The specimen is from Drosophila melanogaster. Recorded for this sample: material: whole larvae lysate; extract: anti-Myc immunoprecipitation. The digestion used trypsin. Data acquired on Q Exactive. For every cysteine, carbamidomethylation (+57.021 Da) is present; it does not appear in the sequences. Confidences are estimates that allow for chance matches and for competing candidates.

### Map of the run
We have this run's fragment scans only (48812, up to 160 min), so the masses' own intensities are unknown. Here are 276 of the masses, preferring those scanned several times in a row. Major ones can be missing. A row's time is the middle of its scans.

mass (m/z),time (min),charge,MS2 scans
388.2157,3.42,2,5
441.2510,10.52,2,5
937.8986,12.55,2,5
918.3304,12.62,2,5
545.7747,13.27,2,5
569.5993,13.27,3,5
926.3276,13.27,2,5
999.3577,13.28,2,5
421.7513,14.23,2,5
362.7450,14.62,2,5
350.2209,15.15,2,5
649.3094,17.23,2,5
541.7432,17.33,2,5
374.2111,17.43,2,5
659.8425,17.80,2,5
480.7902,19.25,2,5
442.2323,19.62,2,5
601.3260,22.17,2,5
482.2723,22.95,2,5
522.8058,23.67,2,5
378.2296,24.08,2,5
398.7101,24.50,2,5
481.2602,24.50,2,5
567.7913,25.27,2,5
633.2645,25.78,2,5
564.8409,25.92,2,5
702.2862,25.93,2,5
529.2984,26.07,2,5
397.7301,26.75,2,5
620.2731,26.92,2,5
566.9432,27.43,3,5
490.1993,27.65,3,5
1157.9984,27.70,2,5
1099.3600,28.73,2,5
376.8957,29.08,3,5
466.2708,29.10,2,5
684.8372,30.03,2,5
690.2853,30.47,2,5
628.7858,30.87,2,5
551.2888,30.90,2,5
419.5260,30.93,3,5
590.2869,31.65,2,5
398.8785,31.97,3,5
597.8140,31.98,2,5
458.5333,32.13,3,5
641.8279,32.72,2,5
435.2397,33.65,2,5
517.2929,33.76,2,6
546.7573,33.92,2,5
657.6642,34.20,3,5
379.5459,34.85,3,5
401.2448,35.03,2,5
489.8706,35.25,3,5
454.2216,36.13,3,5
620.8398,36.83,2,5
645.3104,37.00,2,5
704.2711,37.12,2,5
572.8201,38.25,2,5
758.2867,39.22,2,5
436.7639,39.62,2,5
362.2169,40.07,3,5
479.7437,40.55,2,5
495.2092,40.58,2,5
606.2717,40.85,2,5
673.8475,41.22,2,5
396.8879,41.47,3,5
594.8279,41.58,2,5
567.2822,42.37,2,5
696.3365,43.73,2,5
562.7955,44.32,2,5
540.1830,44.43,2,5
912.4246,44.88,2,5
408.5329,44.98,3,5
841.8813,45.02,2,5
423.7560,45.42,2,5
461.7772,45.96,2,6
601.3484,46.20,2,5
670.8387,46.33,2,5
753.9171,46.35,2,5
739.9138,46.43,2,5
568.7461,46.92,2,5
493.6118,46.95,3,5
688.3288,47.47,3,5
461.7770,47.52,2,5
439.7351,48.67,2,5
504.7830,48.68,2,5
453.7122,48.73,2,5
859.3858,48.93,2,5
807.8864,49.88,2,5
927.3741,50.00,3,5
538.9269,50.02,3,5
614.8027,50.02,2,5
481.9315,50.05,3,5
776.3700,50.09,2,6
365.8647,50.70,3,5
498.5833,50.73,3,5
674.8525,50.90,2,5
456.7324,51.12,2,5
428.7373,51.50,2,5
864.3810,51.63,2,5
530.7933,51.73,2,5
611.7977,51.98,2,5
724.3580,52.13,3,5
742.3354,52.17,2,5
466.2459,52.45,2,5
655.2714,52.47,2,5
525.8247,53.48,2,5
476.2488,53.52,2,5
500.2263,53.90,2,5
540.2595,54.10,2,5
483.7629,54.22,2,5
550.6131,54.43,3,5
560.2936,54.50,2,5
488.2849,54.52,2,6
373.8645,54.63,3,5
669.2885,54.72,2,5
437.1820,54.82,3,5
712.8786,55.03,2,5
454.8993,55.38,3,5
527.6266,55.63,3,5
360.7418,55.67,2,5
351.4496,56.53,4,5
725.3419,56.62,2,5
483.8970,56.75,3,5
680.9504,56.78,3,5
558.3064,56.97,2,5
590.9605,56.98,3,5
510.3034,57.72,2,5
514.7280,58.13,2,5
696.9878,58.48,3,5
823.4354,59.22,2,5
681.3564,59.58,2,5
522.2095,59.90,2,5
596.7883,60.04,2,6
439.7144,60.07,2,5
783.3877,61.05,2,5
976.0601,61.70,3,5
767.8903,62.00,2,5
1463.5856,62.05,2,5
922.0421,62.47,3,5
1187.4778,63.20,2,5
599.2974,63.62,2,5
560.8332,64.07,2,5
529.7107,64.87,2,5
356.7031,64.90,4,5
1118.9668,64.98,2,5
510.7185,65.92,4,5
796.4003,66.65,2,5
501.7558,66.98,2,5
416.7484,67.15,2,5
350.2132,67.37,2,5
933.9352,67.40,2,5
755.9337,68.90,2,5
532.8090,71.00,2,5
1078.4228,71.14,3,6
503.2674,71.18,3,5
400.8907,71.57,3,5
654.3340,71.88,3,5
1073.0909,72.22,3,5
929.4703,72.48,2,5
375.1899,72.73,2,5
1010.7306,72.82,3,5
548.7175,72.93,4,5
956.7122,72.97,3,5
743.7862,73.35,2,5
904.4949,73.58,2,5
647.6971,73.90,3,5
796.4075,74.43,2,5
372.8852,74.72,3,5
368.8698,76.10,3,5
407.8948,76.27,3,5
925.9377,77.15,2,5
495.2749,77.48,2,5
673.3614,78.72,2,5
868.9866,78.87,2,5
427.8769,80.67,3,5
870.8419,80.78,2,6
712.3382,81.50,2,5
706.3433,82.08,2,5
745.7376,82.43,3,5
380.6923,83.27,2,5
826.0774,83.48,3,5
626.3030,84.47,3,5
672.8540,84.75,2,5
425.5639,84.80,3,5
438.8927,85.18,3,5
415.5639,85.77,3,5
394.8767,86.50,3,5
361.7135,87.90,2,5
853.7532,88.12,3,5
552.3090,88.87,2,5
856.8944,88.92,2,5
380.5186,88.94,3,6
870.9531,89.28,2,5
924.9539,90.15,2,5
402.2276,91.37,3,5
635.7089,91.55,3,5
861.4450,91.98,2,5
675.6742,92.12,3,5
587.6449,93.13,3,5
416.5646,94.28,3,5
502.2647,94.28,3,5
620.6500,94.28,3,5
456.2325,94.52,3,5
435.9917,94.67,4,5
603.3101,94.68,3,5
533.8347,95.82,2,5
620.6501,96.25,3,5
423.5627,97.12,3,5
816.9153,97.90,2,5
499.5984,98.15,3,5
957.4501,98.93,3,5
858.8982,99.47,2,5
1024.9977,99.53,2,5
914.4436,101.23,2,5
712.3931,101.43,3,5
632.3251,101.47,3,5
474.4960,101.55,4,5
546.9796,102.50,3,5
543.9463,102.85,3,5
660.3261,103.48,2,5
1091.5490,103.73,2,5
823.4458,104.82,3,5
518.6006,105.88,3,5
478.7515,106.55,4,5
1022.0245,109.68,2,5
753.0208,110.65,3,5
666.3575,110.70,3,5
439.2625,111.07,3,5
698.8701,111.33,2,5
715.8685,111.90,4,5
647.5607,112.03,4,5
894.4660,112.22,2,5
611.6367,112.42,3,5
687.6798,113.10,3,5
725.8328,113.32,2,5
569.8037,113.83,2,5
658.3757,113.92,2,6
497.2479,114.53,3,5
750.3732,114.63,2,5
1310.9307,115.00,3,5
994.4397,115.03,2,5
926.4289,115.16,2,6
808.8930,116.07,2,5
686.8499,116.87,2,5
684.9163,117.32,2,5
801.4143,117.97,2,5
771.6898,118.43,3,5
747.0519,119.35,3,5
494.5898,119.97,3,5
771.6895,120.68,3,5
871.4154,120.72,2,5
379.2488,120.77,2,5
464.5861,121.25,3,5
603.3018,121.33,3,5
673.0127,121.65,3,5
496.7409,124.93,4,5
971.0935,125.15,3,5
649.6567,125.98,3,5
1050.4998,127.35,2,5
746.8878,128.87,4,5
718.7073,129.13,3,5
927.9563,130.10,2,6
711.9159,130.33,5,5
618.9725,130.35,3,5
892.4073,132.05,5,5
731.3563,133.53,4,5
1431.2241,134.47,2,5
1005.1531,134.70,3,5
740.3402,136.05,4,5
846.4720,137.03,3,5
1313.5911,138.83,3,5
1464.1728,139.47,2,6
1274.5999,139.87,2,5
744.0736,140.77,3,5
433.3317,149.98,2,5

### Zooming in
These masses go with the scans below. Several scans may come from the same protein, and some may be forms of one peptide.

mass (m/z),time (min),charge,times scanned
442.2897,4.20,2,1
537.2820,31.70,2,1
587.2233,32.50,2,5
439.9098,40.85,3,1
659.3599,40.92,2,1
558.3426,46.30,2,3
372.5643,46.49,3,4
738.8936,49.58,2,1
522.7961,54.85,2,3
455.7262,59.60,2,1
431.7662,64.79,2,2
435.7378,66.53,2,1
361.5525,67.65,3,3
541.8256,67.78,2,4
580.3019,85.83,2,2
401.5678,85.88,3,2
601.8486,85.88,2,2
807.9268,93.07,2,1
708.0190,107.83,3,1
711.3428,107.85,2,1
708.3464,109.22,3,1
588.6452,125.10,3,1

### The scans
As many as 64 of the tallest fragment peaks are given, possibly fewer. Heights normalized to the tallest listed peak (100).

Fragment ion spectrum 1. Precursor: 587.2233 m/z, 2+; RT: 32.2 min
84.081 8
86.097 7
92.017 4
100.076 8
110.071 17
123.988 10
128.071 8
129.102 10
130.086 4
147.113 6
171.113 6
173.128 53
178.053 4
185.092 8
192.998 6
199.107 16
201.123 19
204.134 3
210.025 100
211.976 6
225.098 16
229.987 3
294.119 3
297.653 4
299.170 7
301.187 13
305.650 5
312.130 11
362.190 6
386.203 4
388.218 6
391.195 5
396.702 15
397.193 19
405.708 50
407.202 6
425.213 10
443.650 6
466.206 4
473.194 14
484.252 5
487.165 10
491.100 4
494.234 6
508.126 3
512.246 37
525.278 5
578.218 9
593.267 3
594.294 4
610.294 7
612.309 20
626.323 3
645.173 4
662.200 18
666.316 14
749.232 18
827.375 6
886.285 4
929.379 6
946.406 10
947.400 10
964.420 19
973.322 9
Possible identities: no confident match

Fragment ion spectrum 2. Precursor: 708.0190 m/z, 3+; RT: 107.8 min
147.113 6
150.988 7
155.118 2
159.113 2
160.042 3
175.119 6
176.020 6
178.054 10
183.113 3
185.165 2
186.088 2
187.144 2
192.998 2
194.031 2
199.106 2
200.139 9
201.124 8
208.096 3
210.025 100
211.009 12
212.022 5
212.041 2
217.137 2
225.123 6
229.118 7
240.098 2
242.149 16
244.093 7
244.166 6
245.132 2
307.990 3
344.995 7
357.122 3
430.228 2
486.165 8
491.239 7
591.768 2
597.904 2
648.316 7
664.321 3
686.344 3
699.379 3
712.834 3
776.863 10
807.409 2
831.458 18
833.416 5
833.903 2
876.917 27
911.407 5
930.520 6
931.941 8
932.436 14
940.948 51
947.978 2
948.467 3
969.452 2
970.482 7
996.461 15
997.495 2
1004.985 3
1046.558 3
Possible identities:
  LQQSLQELRDQYEGQMR | 99%
From: Lamin-C (LamC, Q03427)
Fragment ions: 940.948 y15 2+, 876.917 y14 2+, 242.149 b2, 996.461 y16-NH3 2+, 932.436 y15-NH3 2+, 776.863 y12 2+, 931.941 y15-H2O 2+, 648.316 y10 2+, 491.239 y4, 225.123 b2-NH3, 175.119 y1, 911.407 y7, 833.416 y13 2+, 1004.985 y16 2+, 712.834 y11 2+, 807.409 b13-H2O 2+, 591.768 y9 2+

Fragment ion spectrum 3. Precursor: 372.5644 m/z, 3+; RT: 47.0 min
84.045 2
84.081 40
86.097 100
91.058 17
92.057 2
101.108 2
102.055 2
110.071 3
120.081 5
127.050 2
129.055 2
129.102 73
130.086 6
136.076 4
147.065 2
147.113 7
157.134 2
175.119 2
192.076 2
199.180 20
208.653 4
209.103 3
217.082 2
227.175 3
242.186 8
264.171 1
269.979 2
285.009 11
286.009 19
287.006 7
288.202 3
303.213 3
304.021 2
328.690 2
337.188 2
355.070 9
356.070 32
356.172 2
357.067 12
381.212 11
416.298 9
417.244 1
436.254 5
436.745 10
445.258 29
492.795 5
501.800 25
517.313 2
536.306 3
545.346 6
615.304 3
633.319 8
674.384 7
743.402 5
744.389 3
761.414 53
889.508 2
Possible identities:
  LLKSEEIRK | 99%
From: Large ribosomal subunit protein uL4 (RpL4, P09180)
Fragment ions: 86.097 imm L/I, 129.102 y1-H2O, 761.414 y6, 84.081 imm K-NH3, 445.258 y7 2+, 501.800 y8 2+, 199.180 a2, 381.212 y6 2+, 436.745 y7-NH3 2+, 416.298 y3, 242.186 internal LK, 147.113 y1, 674.384 y5, 545.346 y4, 130.086 y1-NH3, 492.795 y8-H2O 2+, 743.402 y6-H2O, 436.254 y7-H2O 2+, 208.653 y3 2+, 744.389 y6-NH3, 303.213 y2, 227.175 b2, 84.045 imm E-H2O, 102.055 imm E, 101.108 imm K, 328.690 y5-H2O 2+, 217.082 internal SE, 889.508 y7, 264.171 y4-H2O 2+

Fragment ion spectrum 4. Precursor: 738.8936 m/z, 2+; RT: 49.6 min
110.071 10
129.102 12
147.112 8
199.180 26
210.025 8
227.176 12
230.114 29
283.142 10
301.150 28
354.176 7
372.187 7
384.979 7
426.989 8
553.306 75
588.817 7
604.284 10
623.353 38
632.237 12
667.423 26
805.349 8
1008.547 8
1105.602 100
Possible identities: not identified

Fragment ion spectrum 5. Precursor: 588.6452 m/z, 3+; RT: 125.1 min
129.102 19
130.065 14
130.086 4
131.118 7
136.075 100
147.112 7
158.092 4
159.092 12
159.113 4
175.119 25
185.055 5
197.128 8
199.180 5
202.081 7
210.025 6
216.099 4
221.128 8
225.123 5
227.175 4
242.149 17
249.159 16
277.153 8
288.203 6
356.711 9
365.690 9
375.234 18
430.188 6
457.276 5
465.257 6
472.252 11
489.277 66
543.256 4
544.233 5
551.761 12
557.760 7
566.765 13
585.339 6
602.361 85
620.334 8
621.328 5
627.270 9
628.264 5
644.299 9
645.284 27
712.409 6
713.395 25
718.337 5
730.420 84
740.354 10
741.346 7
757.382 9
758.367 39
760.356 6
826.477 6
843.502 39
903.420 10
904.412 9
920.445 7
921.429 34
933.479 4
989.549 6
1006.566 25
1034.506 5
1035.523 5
Possible identities: no peptide assigned

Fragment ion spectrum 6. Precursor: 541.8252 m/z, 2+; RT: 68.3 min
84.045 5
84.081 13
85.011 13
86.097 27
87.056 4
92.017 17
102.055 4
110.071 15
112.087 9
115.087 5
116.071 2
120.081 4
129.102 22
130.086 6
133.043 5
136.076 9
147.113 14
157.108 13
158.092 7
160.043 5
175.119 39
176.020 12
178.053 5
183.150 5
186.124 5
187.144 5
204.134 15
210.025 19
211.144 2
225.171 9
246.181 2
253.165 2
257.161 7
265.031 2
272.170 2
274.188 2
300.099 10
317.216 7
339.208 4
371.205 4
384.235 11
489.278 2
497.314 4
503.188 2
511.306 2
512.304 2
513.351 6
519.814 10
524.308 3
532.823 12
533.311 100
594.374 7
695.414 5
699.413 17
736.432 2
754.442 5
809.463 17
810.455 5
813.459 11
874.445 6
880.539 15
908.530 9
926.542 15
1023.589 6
Possible identities:
  RLNPLTNVR | 99%
From: Large ribosomal subunit protein uL4 (RpL4, P09180)
Fragment ions: 533.311 precursor-NH3 2+, 175.119 y1, 86.097 imm L/I, 809.463 b7, 699.413 y6, 880.539 a8, 926.542 y8, 157.108 y1-H2O, 532.823 precursor-H2O 2+, 384.235 b3, 813.459 y7, 908.530 b8, 112.087 imm R-NH3, 594.374 b5, 158.092 y1-NH3, 257.161 y2-NH3, 183.150 internal PL-CO, 695.414 b6, 371.205 y3-NH3, 339.208 b6-H2O 2+, 87.056 imm N, 253.165 b2-NH3, 211.144 internal PL, 489.278 y4, 274.188 y2

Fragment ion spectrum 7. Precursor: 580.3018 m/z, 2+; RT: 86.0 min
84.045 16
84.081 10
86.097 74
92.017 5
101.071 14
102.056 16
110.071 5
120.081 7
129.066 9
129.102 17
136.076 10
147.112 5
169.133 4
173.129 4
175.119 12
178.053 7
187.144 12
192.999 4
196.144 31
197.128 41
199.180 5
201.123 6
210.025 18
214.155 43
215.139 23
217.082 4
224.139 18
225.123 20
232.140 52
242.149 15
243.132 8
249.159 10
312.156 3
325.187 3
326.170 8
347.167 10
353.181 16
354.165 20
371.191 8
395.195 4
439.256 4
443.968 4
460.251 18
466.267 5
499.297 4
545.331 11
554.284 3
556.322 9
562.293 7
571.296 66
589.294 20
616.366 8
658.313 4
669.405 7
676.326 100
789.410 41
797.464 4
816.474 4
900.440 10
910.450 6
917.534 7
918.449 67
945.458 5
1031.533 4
Possible identities:
  QIEISEIDGR | 99%
From: Lamin-C (LamC, Q03427)
Fragment ions: 676.326 y6, 86.097 imm L/I, 918.449 y8, 571.296 precursor-H2O 2+, 232.140 y2, 214.155 a2, 789.410 y7, 215.139 internal IE-CO, 354.165 b3-NH3, 225.123 b2-NH3, 589.294 y5, 224.139 b2-H2O, 460.251 y4, 353.181 b3-H2O, 84.045 imm E-H2O, 102.056 imm E, 242.149 b2, 101.071 a1, 175.119 y1, 347.167 y3, 900.440 y8-H2O, 371.191 b3, 243.132 internal IE, 910.450 b8-H2O, 201.123 internal IS, 466.267 b4-H2O, 173.129 internal IS-CO, 1031.533 y9, 217.082 internal SE, 658.313 y6-H2O, 554.284 b5-NH3

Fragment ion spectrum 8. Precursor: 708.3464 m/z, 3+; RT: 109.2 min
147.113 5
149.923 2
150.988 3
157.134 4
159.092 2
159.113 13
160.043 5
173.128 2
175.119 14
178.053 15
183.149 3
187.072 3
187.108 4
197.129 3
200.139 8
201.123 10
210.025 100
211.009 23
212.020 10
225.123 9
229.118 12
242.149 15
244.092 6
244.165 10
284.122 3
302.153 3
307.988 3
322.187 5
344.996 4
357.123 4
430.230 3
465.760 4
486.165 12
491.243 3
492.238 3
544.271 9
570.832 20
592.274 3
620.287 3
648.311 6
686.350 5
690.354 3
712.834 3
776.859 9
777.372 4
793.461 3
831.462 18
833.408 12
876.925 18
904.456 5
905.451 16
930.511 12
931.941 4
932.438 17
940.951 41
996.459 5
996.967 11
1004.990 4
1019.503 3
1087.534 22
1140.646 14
Possible identities:
  LQQSLQELRDQYEGQMR picked at isotope +1 | 90%
From: Lamin-C (LamC, Q03427)
Fragment ions: 940.951 y15 2+, 876.925 y14 2+, 932.438 y15-NH3 2+, 242.149 b2, 175.119 y1, 833.408 y13 2+, 996.967 y16-NH3 2+ isotope, 225.123 b2-NH3, 776.859 y12 2+, 648.311 y10 2+, 996.459 y16-NH3 2+, 931.941 y15-H2O 2+, 1004.990 y16 2+, 491.243 y4, 620.287 y5, 712.834 y11 2+

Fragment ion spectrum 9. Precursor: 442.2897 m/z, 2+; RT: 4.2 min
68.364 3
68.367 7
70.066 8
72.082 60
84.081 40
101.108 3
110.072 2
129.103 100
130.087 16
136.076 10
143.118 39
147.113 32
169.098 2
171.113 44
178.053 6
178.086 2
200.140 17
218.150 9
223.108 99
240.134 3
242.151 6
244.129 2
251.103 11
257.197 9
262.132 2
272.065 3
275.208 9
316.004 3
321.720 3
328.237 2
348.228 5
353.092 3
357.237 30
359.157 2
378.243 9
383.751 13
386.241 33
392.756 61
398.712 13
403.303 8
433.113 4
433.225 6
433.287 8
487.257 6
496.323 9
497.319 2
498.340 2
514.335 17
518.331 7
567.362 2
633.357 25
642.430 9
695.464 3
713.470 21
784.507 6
Possible identities:
  VAAKKPAAK | 99%
From: Large ribosomal subunit protein uL4 (RpL4, P09180)
Fragment ions: 129.103 y1-H2O, 392.756 y8 2+, 72.082 imm V, 171.113 b2, 84.081 imm K-NH3, 143.118 a2, 386.241 y4, 147.113 y1, 357.237 y7 2+, 713.470 y7, 200.140 y2-H2O, 514.335 y5, 130.087 y1-NH3, 642.430 y6, 218.150 y2, 257.197 internal KK, 433.287 precursor-H2O 2+, 70.066 imm P, 784.507 y8, 242.151 b3, 101.108 imm K, 321.720 y6 2+, 240.134 internal PAA, 498.340 b5, 328.237 internal AKK, 169.098 internal PA

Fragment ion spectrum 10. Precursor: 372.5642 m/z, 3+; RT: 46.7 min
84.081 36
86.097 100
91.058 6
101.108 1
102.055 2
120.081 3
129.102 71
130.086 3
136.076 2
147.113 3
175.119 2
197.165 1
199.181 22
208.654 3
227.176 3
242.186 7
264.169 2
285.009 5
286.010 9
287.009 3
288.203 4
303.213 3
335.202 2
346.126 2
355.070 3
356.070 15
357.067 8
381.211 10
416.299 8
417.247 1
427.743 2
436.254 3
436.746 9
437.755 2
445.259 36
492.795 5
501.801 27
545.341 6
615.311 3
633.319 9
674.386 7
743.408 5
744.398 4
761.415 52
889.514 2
The same precursor as scan 3 and at about the same time. Shared peaks include scan 3's y3 2+, y4, y5, y6, y6 2+, y7, y7 2+ and y8 2+.
Possible identities:
  LLKSEEIRK | 99%
From: Large ribosomal subunit protein uL4 (RpL4, P09180)
Fragment ions: 86.097 imm L/I, 129.102 y1-H2O, 761.415 y6, 84.081 imm K-NH3, 445.259 y7 2+, 501.801 y8 2+, 199.181 a2, 381.211 y6 2+, 436.746 y7-NH3 2+, 416.299 y3, 674.386 y5, 242.186 internal LK, 545.341 y4, 743.408 y6-H2O, 492.795 y8-H2O 2+, 227.176 b2, 303.213 y2, 436.254 y7-H2O 2+, 130.086 y1-NH3, 147.113 y1, 208.654 y3 2+, 264.169 y4-H2O 2+, 889.514 y7, 102.055 imm E, 346.126 internal SEE, 101.108 imm K

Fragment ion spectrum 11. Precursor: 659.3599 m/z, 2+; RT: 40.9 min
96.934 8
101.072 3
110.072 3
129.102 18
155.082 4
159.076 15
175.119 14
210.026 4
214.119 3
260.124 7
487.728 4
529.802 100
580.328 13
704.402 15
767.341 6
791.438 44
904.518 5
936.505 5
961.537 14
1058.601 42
Possible identities:
  SATPGISGSSAVKR | 99%
From: Lamin-C (LamC, Q03427)
Fragment ions: 529.802 y11 2+, 791.438 y8, 1058.601 y11, 159.076 b2, 704.402 y7, 961.537 y10, 175.119 y1, 580.328 y12 2+, 260.124 b3, 904.518 y9, 155.082 internal PG

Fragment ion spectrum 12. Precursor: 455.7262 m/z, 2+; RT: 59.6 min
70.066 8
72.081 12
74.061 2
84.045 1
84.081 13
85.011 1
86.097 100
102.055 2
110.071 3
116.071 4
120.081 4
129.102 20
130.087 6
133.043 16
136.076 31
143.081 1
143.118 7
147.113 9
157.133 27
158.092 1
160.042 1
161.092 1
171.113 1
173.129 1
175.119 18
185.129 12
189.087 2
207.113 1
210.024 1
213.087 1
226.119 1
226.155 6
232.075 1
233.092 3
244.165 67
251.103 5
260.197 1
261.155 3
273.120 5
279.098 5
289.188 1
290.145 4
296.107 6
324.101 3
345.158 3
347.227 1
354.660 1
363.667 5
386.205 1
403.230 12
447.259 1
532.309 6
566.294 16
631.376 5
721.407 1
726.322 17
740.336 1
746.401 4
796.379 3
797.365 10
Possible identities:
  LACYIDR | 99%
From: Lamin-C (LamC, Q03427)
Fragment ions: 86.097 imm L/I, 136.076 imm Y, 157.133 a2, 175.119 y1, 726.322 y5, 133.043 imm C(cam), 566.294 y4, 185.129 b2, 403.230 y3, 797.365 y6, 296.107 internal CY-CO, 363.667 y5 2+, 273.120 y2-NH3, 290.145 y2, 345.158 b3, 324.101 internal CY, 158.092 y1-NH3, 386.205 y3-NH3, 232.075 internal AC, 354.660 y5-H2O 2+

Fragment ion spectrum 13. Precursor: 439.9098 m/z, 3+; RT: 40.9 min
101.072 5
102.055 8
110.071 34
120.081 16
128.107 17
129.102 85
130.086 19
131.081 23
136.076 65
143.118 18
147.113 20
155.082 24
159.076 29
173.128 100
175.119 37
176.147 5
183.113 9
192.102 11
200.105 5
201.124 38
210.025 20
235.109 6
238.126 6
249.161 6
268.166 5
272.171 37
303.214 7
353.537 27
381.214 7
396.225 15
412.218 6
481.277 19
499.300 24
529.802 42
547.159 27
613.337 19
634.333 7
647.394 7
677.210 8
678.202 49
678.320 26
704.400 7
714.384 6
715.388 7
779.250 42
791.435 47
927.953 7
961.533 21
The same neutral mass as scan 11, at another charge and at about the same time. Shared peaks include that scan's b2, y1, y7, y8, y10 and y11 2+.
Possible identities:
  SATPGISGSSAVKR | 99%
From: Lamin-C (LamC, Q03427)
Fragment ions: 791.435 y8, 529.802 y11 2+, 272.171 y5-NH3 2+, 175.119 y1, 159.076 b2, 353.537 y11 3+, 131.081 a2, 961.533 y10, 481.277 y10 2+, 396.225 y8 2+, 303.214 y2, 704.400 y7, 647.394 y6, 412.218 internal PGISG, 268.166 internal PGI

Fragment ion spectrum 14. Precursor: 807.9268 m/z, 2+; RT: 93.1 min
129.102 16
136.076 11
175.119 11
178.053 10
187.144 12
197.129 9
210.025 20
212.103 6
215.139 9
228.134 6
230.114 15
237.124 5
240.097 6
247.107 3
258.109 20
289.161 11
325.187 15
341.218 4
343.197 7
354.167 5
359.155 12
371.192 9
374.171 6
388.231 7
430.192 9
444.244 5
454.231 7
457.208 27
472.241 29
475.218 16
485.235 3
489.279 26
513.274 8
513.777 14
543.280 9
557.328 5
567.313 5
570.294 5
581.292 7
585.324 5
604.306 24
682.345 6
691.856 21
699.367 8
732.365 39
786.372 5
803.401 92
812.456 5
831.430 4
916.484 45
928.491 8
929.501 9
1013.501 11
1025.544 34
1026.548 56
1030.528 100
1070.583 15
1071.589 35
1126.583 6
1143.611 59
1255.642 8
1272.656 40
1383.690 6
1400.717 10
Possible identities:
  LTQELNLAQDTVNR | 99%
From: Lamin-C (LamC, Q03427)
Fragment ions: 1030.528 y9, 803.401 y7, 1143.611 y10, 916.484 y8, 1272.656 y11, 732.365 y6, 472.241 b4, 489.279 y4, 604.306 y5, 691.856 y12-H2O 2+, 258.109 internal QE, 325.187 b3-H2O, 230.114 internal TQ, 187.144 a2, 359.155 internal TQE, 1013.501 y9-NH3, 289.161 y2, 175.119 y1, 1400.717 y12, 197.129 b2-H2O, 371.192 internal QEL, 215.139 b2, 430.192 internal DTVN, 699.367 b6, 343.197 b3, 388.231 y3, 454.231 b4-H2O, 1383.690 y12-NH3, 682.345 b6-NH3, 212.103 internal TQ-H2O, 228.134 internal LN, 1126.583 b10, 240.097 internal QE-H2O, 585.324 b5, 786.372 y7-NH3, 444.244 a4, 567.313 b5-H2O, 812.456 b7, 557.328 a5, 341.218 internal LNL, 485.235 internal QELN

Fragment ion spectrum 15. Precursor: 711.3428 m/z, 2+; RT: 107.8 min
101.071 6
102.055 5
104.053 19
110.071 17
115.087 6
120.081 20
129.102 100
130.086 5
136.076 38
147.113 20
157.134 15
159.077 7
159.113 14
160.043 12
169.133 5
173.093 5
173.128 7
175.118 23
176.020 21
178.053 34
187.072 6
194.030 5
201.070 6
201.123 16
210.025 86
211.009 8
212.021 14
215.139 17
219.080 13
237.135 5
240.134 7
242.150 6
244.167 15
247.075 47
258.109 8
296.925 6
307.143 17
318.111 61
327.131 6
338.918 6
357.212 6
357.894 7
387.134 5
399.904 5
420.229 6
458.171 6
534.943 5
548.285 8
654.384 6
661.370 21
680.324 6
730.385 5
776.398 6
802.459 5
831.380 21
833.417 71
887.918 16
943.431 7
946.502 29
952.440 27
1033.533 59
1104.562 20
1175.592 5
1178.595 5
Possible identities:
  MDAASIGDLQLCK | 99%
From: Cathepsin D (cathD, Q7K485)
Fragment ions: 129.102 y1-H2O, 833.417 y7, 318.111 b3, 1033.533 y9, 247.075 b2, 946.502 y8, 661.370 y5, 147.113 y1, 1104.562 y10, 104.053 imm M, 307.143 y2, 219.080 a2, 548.285 y4, 258.109 internal DAA, 101.071 imm Q, 458.171 b5-H2O, 776.398 y6, 420.229 y3, 130.086 y1-NH3

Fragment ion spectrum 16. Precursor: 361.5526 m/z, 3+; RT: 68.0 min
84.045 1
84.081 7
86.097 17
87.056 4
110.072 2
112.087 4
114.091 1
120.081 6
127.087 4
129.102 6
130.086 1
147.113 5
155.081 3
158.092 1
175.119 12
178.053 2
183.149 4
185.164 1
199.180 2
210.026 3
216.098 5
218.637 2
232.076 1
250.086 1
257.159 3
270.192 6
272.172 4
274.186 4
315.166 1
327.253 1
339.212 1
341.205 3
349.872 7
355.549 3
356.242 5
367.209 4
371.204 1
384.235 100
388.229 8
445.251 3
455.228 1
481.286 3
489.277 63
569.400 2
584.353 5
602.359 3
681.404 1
The same neutral mass as scan 6, at another charge and at about the same time. The peaks in common include scan 6's b3, y1, y2 and y4.
Possible identities:
  RLNPLTNVR | 99%
From: Large ribosomal subunit protein uL4 (RpL4, P09180)
Fragment ions: 384.235 b3, 489.277 y4, 86.097 imm L/I, 175.119 y1, 388.229 y3, 270.192 b2, 356.242 a3, 584.353 y5-H2O, 216.098 internal TN, 87.056 imm N, 274.186 y2, 127.087 b2-NH3 2+, 367.209 b3-NH3, 112.087 imm R-NH3, 602.359 y5, 257.159 y2-NH3, 341.205 y6-H2O 2+, 355.549 precursor-H2O 3+, 481.286 b4, 681.404 y6-H2O, 371.204 y3-NH3, 158.092 y1-NH3, 315.166 internal TNV

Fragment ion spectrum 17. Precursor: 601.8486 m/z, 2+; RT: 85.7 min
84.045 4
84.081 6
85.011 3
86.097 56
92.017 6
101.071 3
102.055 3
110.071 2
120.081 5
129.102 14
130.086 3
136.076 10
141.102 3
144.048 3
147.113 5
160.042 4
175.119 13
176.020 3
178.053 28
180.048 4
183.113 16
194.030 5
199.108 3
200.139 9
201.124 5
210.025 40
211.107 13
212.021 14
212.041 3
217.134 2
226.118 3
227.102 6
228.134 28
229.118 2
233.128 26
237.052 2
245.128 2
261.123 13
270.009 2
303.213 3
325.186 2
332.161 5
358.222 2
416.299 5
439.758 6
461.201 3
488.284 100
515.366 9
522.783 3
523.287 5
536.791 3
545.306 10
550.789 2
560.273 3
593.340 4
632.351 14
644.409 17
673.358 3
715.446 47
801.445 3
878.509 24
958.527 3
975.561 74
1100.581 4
Possible identities:
  LNPYAEVLKR | 99%
From: Large ribosomal subunit protein uL4 (RpL4, P09180)
Fragment ions: 488.284 y8 2+, 975.561 y8, 86.097 imm L/I, 715.446 y6, 228.134 b2, 233.128 internal PY-CO, 878.509 y7, 644.409 y5, 211.107 b2-NH3, 261.123 internal PY, 175.119 y1, 545.306 y9 2+, 136.076 imm Y, 200.139 a2, 515.366 y4, 439.758 y7 2+, 84.081 imm K-NH3, 201.124 internal EV-CO, 416.299 y3, 332.161 internal PYA, 84.045 imm E-H2O, 593.340 precursor-NH3 2+, 461.201 internal PYAE, 673.358 internal PYAEVL, 102.055 imm E, 303.213 y2, 536.791 y9-NH3 2+, 958.527 y8-NH3, 560.273 internal PYAEV, 325.186 b3, 229.118 internal EV

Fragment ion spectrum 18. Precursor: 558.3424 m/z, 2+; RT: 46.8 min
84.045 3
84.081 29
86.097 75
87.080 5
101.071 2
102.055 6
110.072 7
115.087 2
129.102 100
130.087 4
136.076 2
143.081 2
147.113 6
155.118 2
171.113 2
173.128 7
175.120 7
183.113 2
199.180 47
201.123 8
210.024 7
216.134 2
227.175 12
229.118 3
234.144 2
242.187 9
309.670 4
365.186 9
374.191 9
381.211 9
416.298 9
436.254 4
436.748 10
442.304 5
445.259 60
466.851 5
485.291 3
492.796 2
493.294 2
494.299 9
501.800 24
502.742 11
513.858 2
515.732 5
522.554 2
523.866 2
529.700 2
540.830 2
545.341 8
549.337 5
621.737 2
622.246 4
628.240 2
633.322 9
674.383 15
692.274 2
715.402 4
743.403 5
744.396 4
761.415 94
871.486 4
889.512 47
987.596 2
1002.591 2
The same neutral mass as scan 10, in a different charge state and at about the same time. The peaks in common include scan 10's y3, y4, y5, y6, y6 2+, y7, y7 2+ and y8 2+.
Possible identities:
  LLKSEEIRK | 99%
From: Large ribosomal subunit protein uL4 (RpL4, P09180)
Fragment ions: 129.102 y1-H2O, 761.415 y6, 86.097 imm L/I, 445.259 y7 2+, 199.180 a2, 889.512 y7, 84.081 imm K-NH3, 501.800 y8 2+, 674.383 y5, 227.175 b2, 436.748 y7-NH3 2+, 242.187 internal LK, 381.211 y6 2+, 416.298 y3, 545.341 y4, 147.113 y1, 102.055 imm E, 743.403 y6-H2O, 549.337 precursor-H2O 2+, 442.304 b4, 744.396 y6-NH3, 130.087 y1-NH3, 436.254 y7-H2O 2+, 84.045 imm E-H2O, 485.291 b8 2+, 1002.591 y8, 493.294 y8-H2O 2+ isotope, 492.796 y8-H2O 2+, 216.134 internal KS

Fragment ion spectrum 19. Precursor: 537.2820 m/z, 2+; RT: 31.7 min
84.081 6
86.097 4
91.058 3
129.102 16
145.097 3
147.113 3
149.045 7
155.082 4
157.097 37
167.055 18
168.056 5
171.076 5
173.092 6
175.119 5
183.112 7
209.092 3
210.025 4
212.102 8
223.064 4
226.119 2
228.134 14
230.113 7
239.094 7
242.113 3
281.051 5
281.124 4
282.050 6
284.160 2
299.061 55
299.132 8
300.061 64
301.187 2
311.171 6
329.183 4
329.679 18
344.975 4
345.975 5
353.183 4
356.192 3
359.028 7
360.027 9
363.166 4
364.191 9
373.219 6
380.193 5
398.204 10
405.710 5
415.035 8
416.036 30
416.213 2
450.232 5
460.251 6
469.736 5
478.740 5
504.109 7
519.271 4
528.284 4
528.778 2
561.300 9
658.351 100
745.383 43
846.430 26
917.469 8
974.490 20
Possible identities:
  VGATSPTSPTR | 99%
From: Lamin-C (LamC, Q03427)
Fragment ions: 658.351 y6, 745.383 y7, 157.097 b2, 846.430 y8, 974.490 y10, 329.679 y6 2+, 129.102 a2, 228.134 b3, 398.204 b5-H2O, 561.300 y5, 364.191 y7-H2O 2+, 917.469 y9, 212.102 internal GAT-H2O, 230.113 internal GAT, 311.171 b4-H2O, 460.251 y4, 373.219 y3, 173.092 internal AT, 450.232 y9-H2O 2+, 175.119 y1, 478.740 y10-H2O 2+, 155.082 internal AT-H2O, 329.183 b4, 356.192 y3-NH3, 145.097 internal AT-CO, 301.187 a4, 416.213 b5

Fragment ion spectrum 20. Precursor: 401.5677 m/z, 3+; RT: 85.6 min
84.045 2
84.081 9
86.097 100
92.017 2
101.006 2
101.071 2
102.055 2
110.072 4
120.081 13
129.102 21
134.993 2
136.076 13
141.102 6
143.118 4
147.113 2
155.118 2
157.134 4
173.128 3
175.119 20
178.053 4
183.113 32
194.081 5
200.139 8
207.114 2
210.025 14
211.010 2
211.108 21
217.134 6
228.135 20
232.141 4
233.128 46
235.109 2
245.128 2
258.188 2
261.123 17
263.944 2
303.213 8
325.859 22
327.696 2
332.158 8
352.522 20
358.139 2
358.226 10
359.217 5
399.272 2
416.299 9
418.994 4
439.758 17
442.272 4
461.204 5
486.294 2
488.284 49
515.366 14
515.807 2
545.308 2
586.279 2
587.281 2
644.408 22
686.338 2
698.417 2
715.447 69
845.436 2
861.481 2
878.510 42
Same neutral mass as scan 17, in a different charge state and at about the same time. Recurring here: scan 17's y3, y4, y5, y6, y7, y7 2+, y8 2+ and y9 2+.
Possible identities:
  LNPYAEVLKR | 99%
From: Large ribosomal subunit protein uL4 (RpL4, P09180)
Fragment ions: 86.097 imm L/I, 715.447 y6, 488.284 y8 2+, 233.128 internal PY-CO, 878.510 y7, 325.859 y8 3+, 644.408 y5, 211.108 b2-NH3, 175.119 y1, 228.135 b2, 261.123 internal PY, 439.758 y7 2+, 515.366 y4, 136.076 imm Y, 358.226 y6 2+, 416.299 y3, 84.081 imm K-NH3, 200.139 a2, 332.158 internal PYA, 303.213 y2, 461.204 internal PYAE, 84.045 imm E-H2O, 102.055 imm E, 207.114 internal YA-CO, 258.188 y4 2+, 235.109 internal YA, 545.308 y9 2+, 698.417 y6-NH3, 399.272 y3-NH3, 861.481 y7-NH3

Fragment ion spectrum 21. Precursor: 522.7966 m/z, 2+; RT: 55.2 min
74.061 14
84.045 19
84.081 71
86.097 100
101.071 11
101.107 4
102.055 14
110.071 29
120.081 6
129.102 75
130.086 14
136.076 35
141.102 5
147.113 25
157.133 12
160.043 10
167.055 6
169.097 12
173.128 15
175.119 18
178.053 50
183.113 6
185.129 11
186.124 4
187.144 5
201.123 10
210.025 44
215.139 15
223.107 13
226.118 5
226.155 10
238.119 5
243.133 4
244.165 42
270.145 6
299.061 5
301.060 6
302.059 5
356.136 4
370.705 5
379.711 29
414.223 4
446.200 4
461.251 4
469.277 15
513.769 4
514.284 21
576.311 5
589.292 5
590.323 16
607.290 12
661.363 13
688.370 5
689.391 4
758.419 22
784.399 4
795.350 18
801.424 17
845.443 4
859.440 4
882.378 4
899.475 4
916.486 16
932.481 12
Possible identities:
  KGYNLPQPK | 99%
From: Large ribosomal subunit protein uL4 (RpL4, P09180)
Fragment ions: 86.097 imm L/I, 129.102 y1-H2O, 84.081 imm K-NH3, 244.165 y2, 136.076 imm Y, 147.113 y1, 514.284 precursor-NH3 2+, 84.045 imm Q-NH3, 801.424 b7, 916.486 y8, 469.277 y4, 130.086 y1-NH3, 169.097 b2-NH3, 101.071 imm Q, 226.155 y2-H2O, 576.311 b5, 101.107 a1, 186.124 b2, 784.399 b7-NH3, 446.200 b4-NH3
Probably co-isolated: LSSPATLNSR/2 at m/z 523.28, with 175.119 y1, 201.123 b2, 590.323 y5, 661.363 y6, 758.419 y7, 845.443 y8, 932.481 y9

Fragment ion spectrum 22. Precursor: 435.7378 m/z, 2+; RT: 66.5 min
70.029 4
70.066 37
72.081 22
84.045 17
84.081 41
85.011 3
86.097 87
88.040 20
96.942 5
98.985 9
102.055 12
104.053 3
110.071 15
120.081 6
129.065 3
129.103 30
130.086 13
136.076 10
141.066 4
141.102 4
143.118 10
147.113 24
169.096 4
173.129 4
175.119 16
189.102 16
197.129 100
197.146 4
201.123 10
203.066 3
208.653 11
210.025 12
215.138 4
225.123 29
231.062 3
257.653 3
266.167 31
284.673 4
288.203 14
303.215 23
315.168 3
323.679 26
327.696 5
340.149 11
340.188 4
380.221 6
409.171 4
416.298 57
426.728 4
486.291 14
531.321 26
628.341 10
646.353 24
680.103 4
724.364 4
Possible identities:
  (-17.03)-QLDDLRK | 99%
From: Lamin-C (LamC, Q03427)
Fragment ions: 197.129 a2, 86.097 imm L/I, 416.298 y3, 84.081 imm K-NH3, 266.167 y4 2+, 129.103 y1-H2O, 225.123 b2, 323.679 y5 2+, 531.321 y4, 147.113 y1, 646.353 y5, 303.215 y2, 88.040 imm D, 84.045 a1, 130.086 y1-NH3, 340.149 b3, 628.341 y5-H2O, 380.221 y6 2+, 426.728 precursor-H2O 2+, 724.364 b6, 315.168 y5-NH3 2+, 203.066 internal DD-CO, 231.062 internal DD, 257.653 y4-NH3 2+

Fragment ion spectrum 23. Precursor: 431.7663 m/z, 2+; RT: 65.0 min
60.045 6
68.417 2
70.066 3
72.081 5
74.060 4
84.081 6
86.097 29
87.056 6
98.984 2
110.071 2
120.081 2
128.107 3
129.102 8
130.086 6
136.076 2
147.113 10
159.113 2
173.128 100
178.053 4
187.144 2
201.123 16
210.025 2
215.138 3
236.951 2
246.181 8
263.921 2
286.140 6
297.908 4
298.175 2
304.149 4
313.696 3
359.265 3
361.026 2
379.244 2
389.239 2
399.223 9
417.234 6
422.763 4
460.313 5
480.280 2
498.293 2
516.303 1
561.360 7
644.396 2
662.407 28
Possible identities:
  ISTTVTIK | 75%
From: Alpha-aminoadipic semialdehyde synthase, mitochondrial (BEST:CK02318, Q6NP53), if the peptide is right
Fragment ions: 173.128 a2, 86.097 imm L/I, 662.407 y6, 201.123 b2, 147.113 y1, 129.102 y1-H2O, 561.360 y5, 60.045 imm S, 84.081 imm K-NH3, 130.086 y1-NH3, 460.313 y4, 72.081 imm V, 422.763 precursor-H2O 2+, 74.060 imm T, 215.138 internal TI, 644.396 y6-H2O, 187.144 internal TI-CO

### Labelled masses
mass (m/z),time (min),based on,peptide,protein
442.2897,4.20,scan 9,VAAKKPAAK,RpL4
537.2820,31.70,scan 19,VGATSPTSPTR,LamC
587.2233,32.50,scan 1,unknown,-
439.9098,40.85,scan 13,SATPGISGSSAVKR,LamC
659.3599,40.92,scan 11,SATPGISGSSAVKR,LamC
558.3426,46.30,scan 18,LLKSEEIRK,RpL4
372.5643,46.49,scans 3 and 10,LLKSEEIRK,RpL4
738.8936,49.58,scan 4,unknown,-
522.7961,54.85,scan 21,KGYNLPQPK,RpL4
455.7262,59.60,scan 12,LACYIDR,LamC
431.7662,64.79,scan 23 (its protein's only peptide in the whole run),ISTTVTIK (uncertain),"Alpha-aminoadipic semialdehyde synthase, mitochondrial (Q6NP53), if the peptide is right (rests on one peptide)"
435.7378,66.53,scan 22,(-17.03)-QLDDLRK,LamC
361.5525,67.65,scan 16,RLNPLTNVR,RpL4
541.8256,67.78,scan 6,RLNPLTNVR,RpL4
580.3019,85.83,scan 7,QIEISEIDGR,LamC
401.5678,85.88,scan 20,LNPYAEVLKR,RpL4
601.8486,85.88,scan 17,LNPYAEVLKR,RpL4
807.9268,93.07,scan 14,LTQELNLAQDTVNR,LamC
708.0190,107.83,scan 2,LQQSLQELRDQYEGQMR,LamC
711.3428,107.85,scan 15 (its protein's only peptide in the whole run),MDAASIGDLQLCK,cathD (rests on one peptide)
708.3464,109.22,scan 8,LQQSLQELRDQYEGQMR picked at isotope +1,LamC
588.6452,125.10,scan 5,unknown,-

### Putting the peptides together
- Scans 2, 7, 8, 11, 12, 13, 14, 19 and 22: 7 peptides of Lamin-C (LamC, Q03427). These scans cover residues 30-40, 57-63, 74-87, 190-196, 238-247, 256-272 and 441-454 of its 621 residues.
- Scans 3, 6, 9, 10, 16, 17, 18, 20 and 21: 5 peptides of Large ribosomal subunit protein uL4 (RpL4, P09180). These scans cover residues 278-286, 295-303, 318-326, 331-340 and 392-400 of its 401 residues.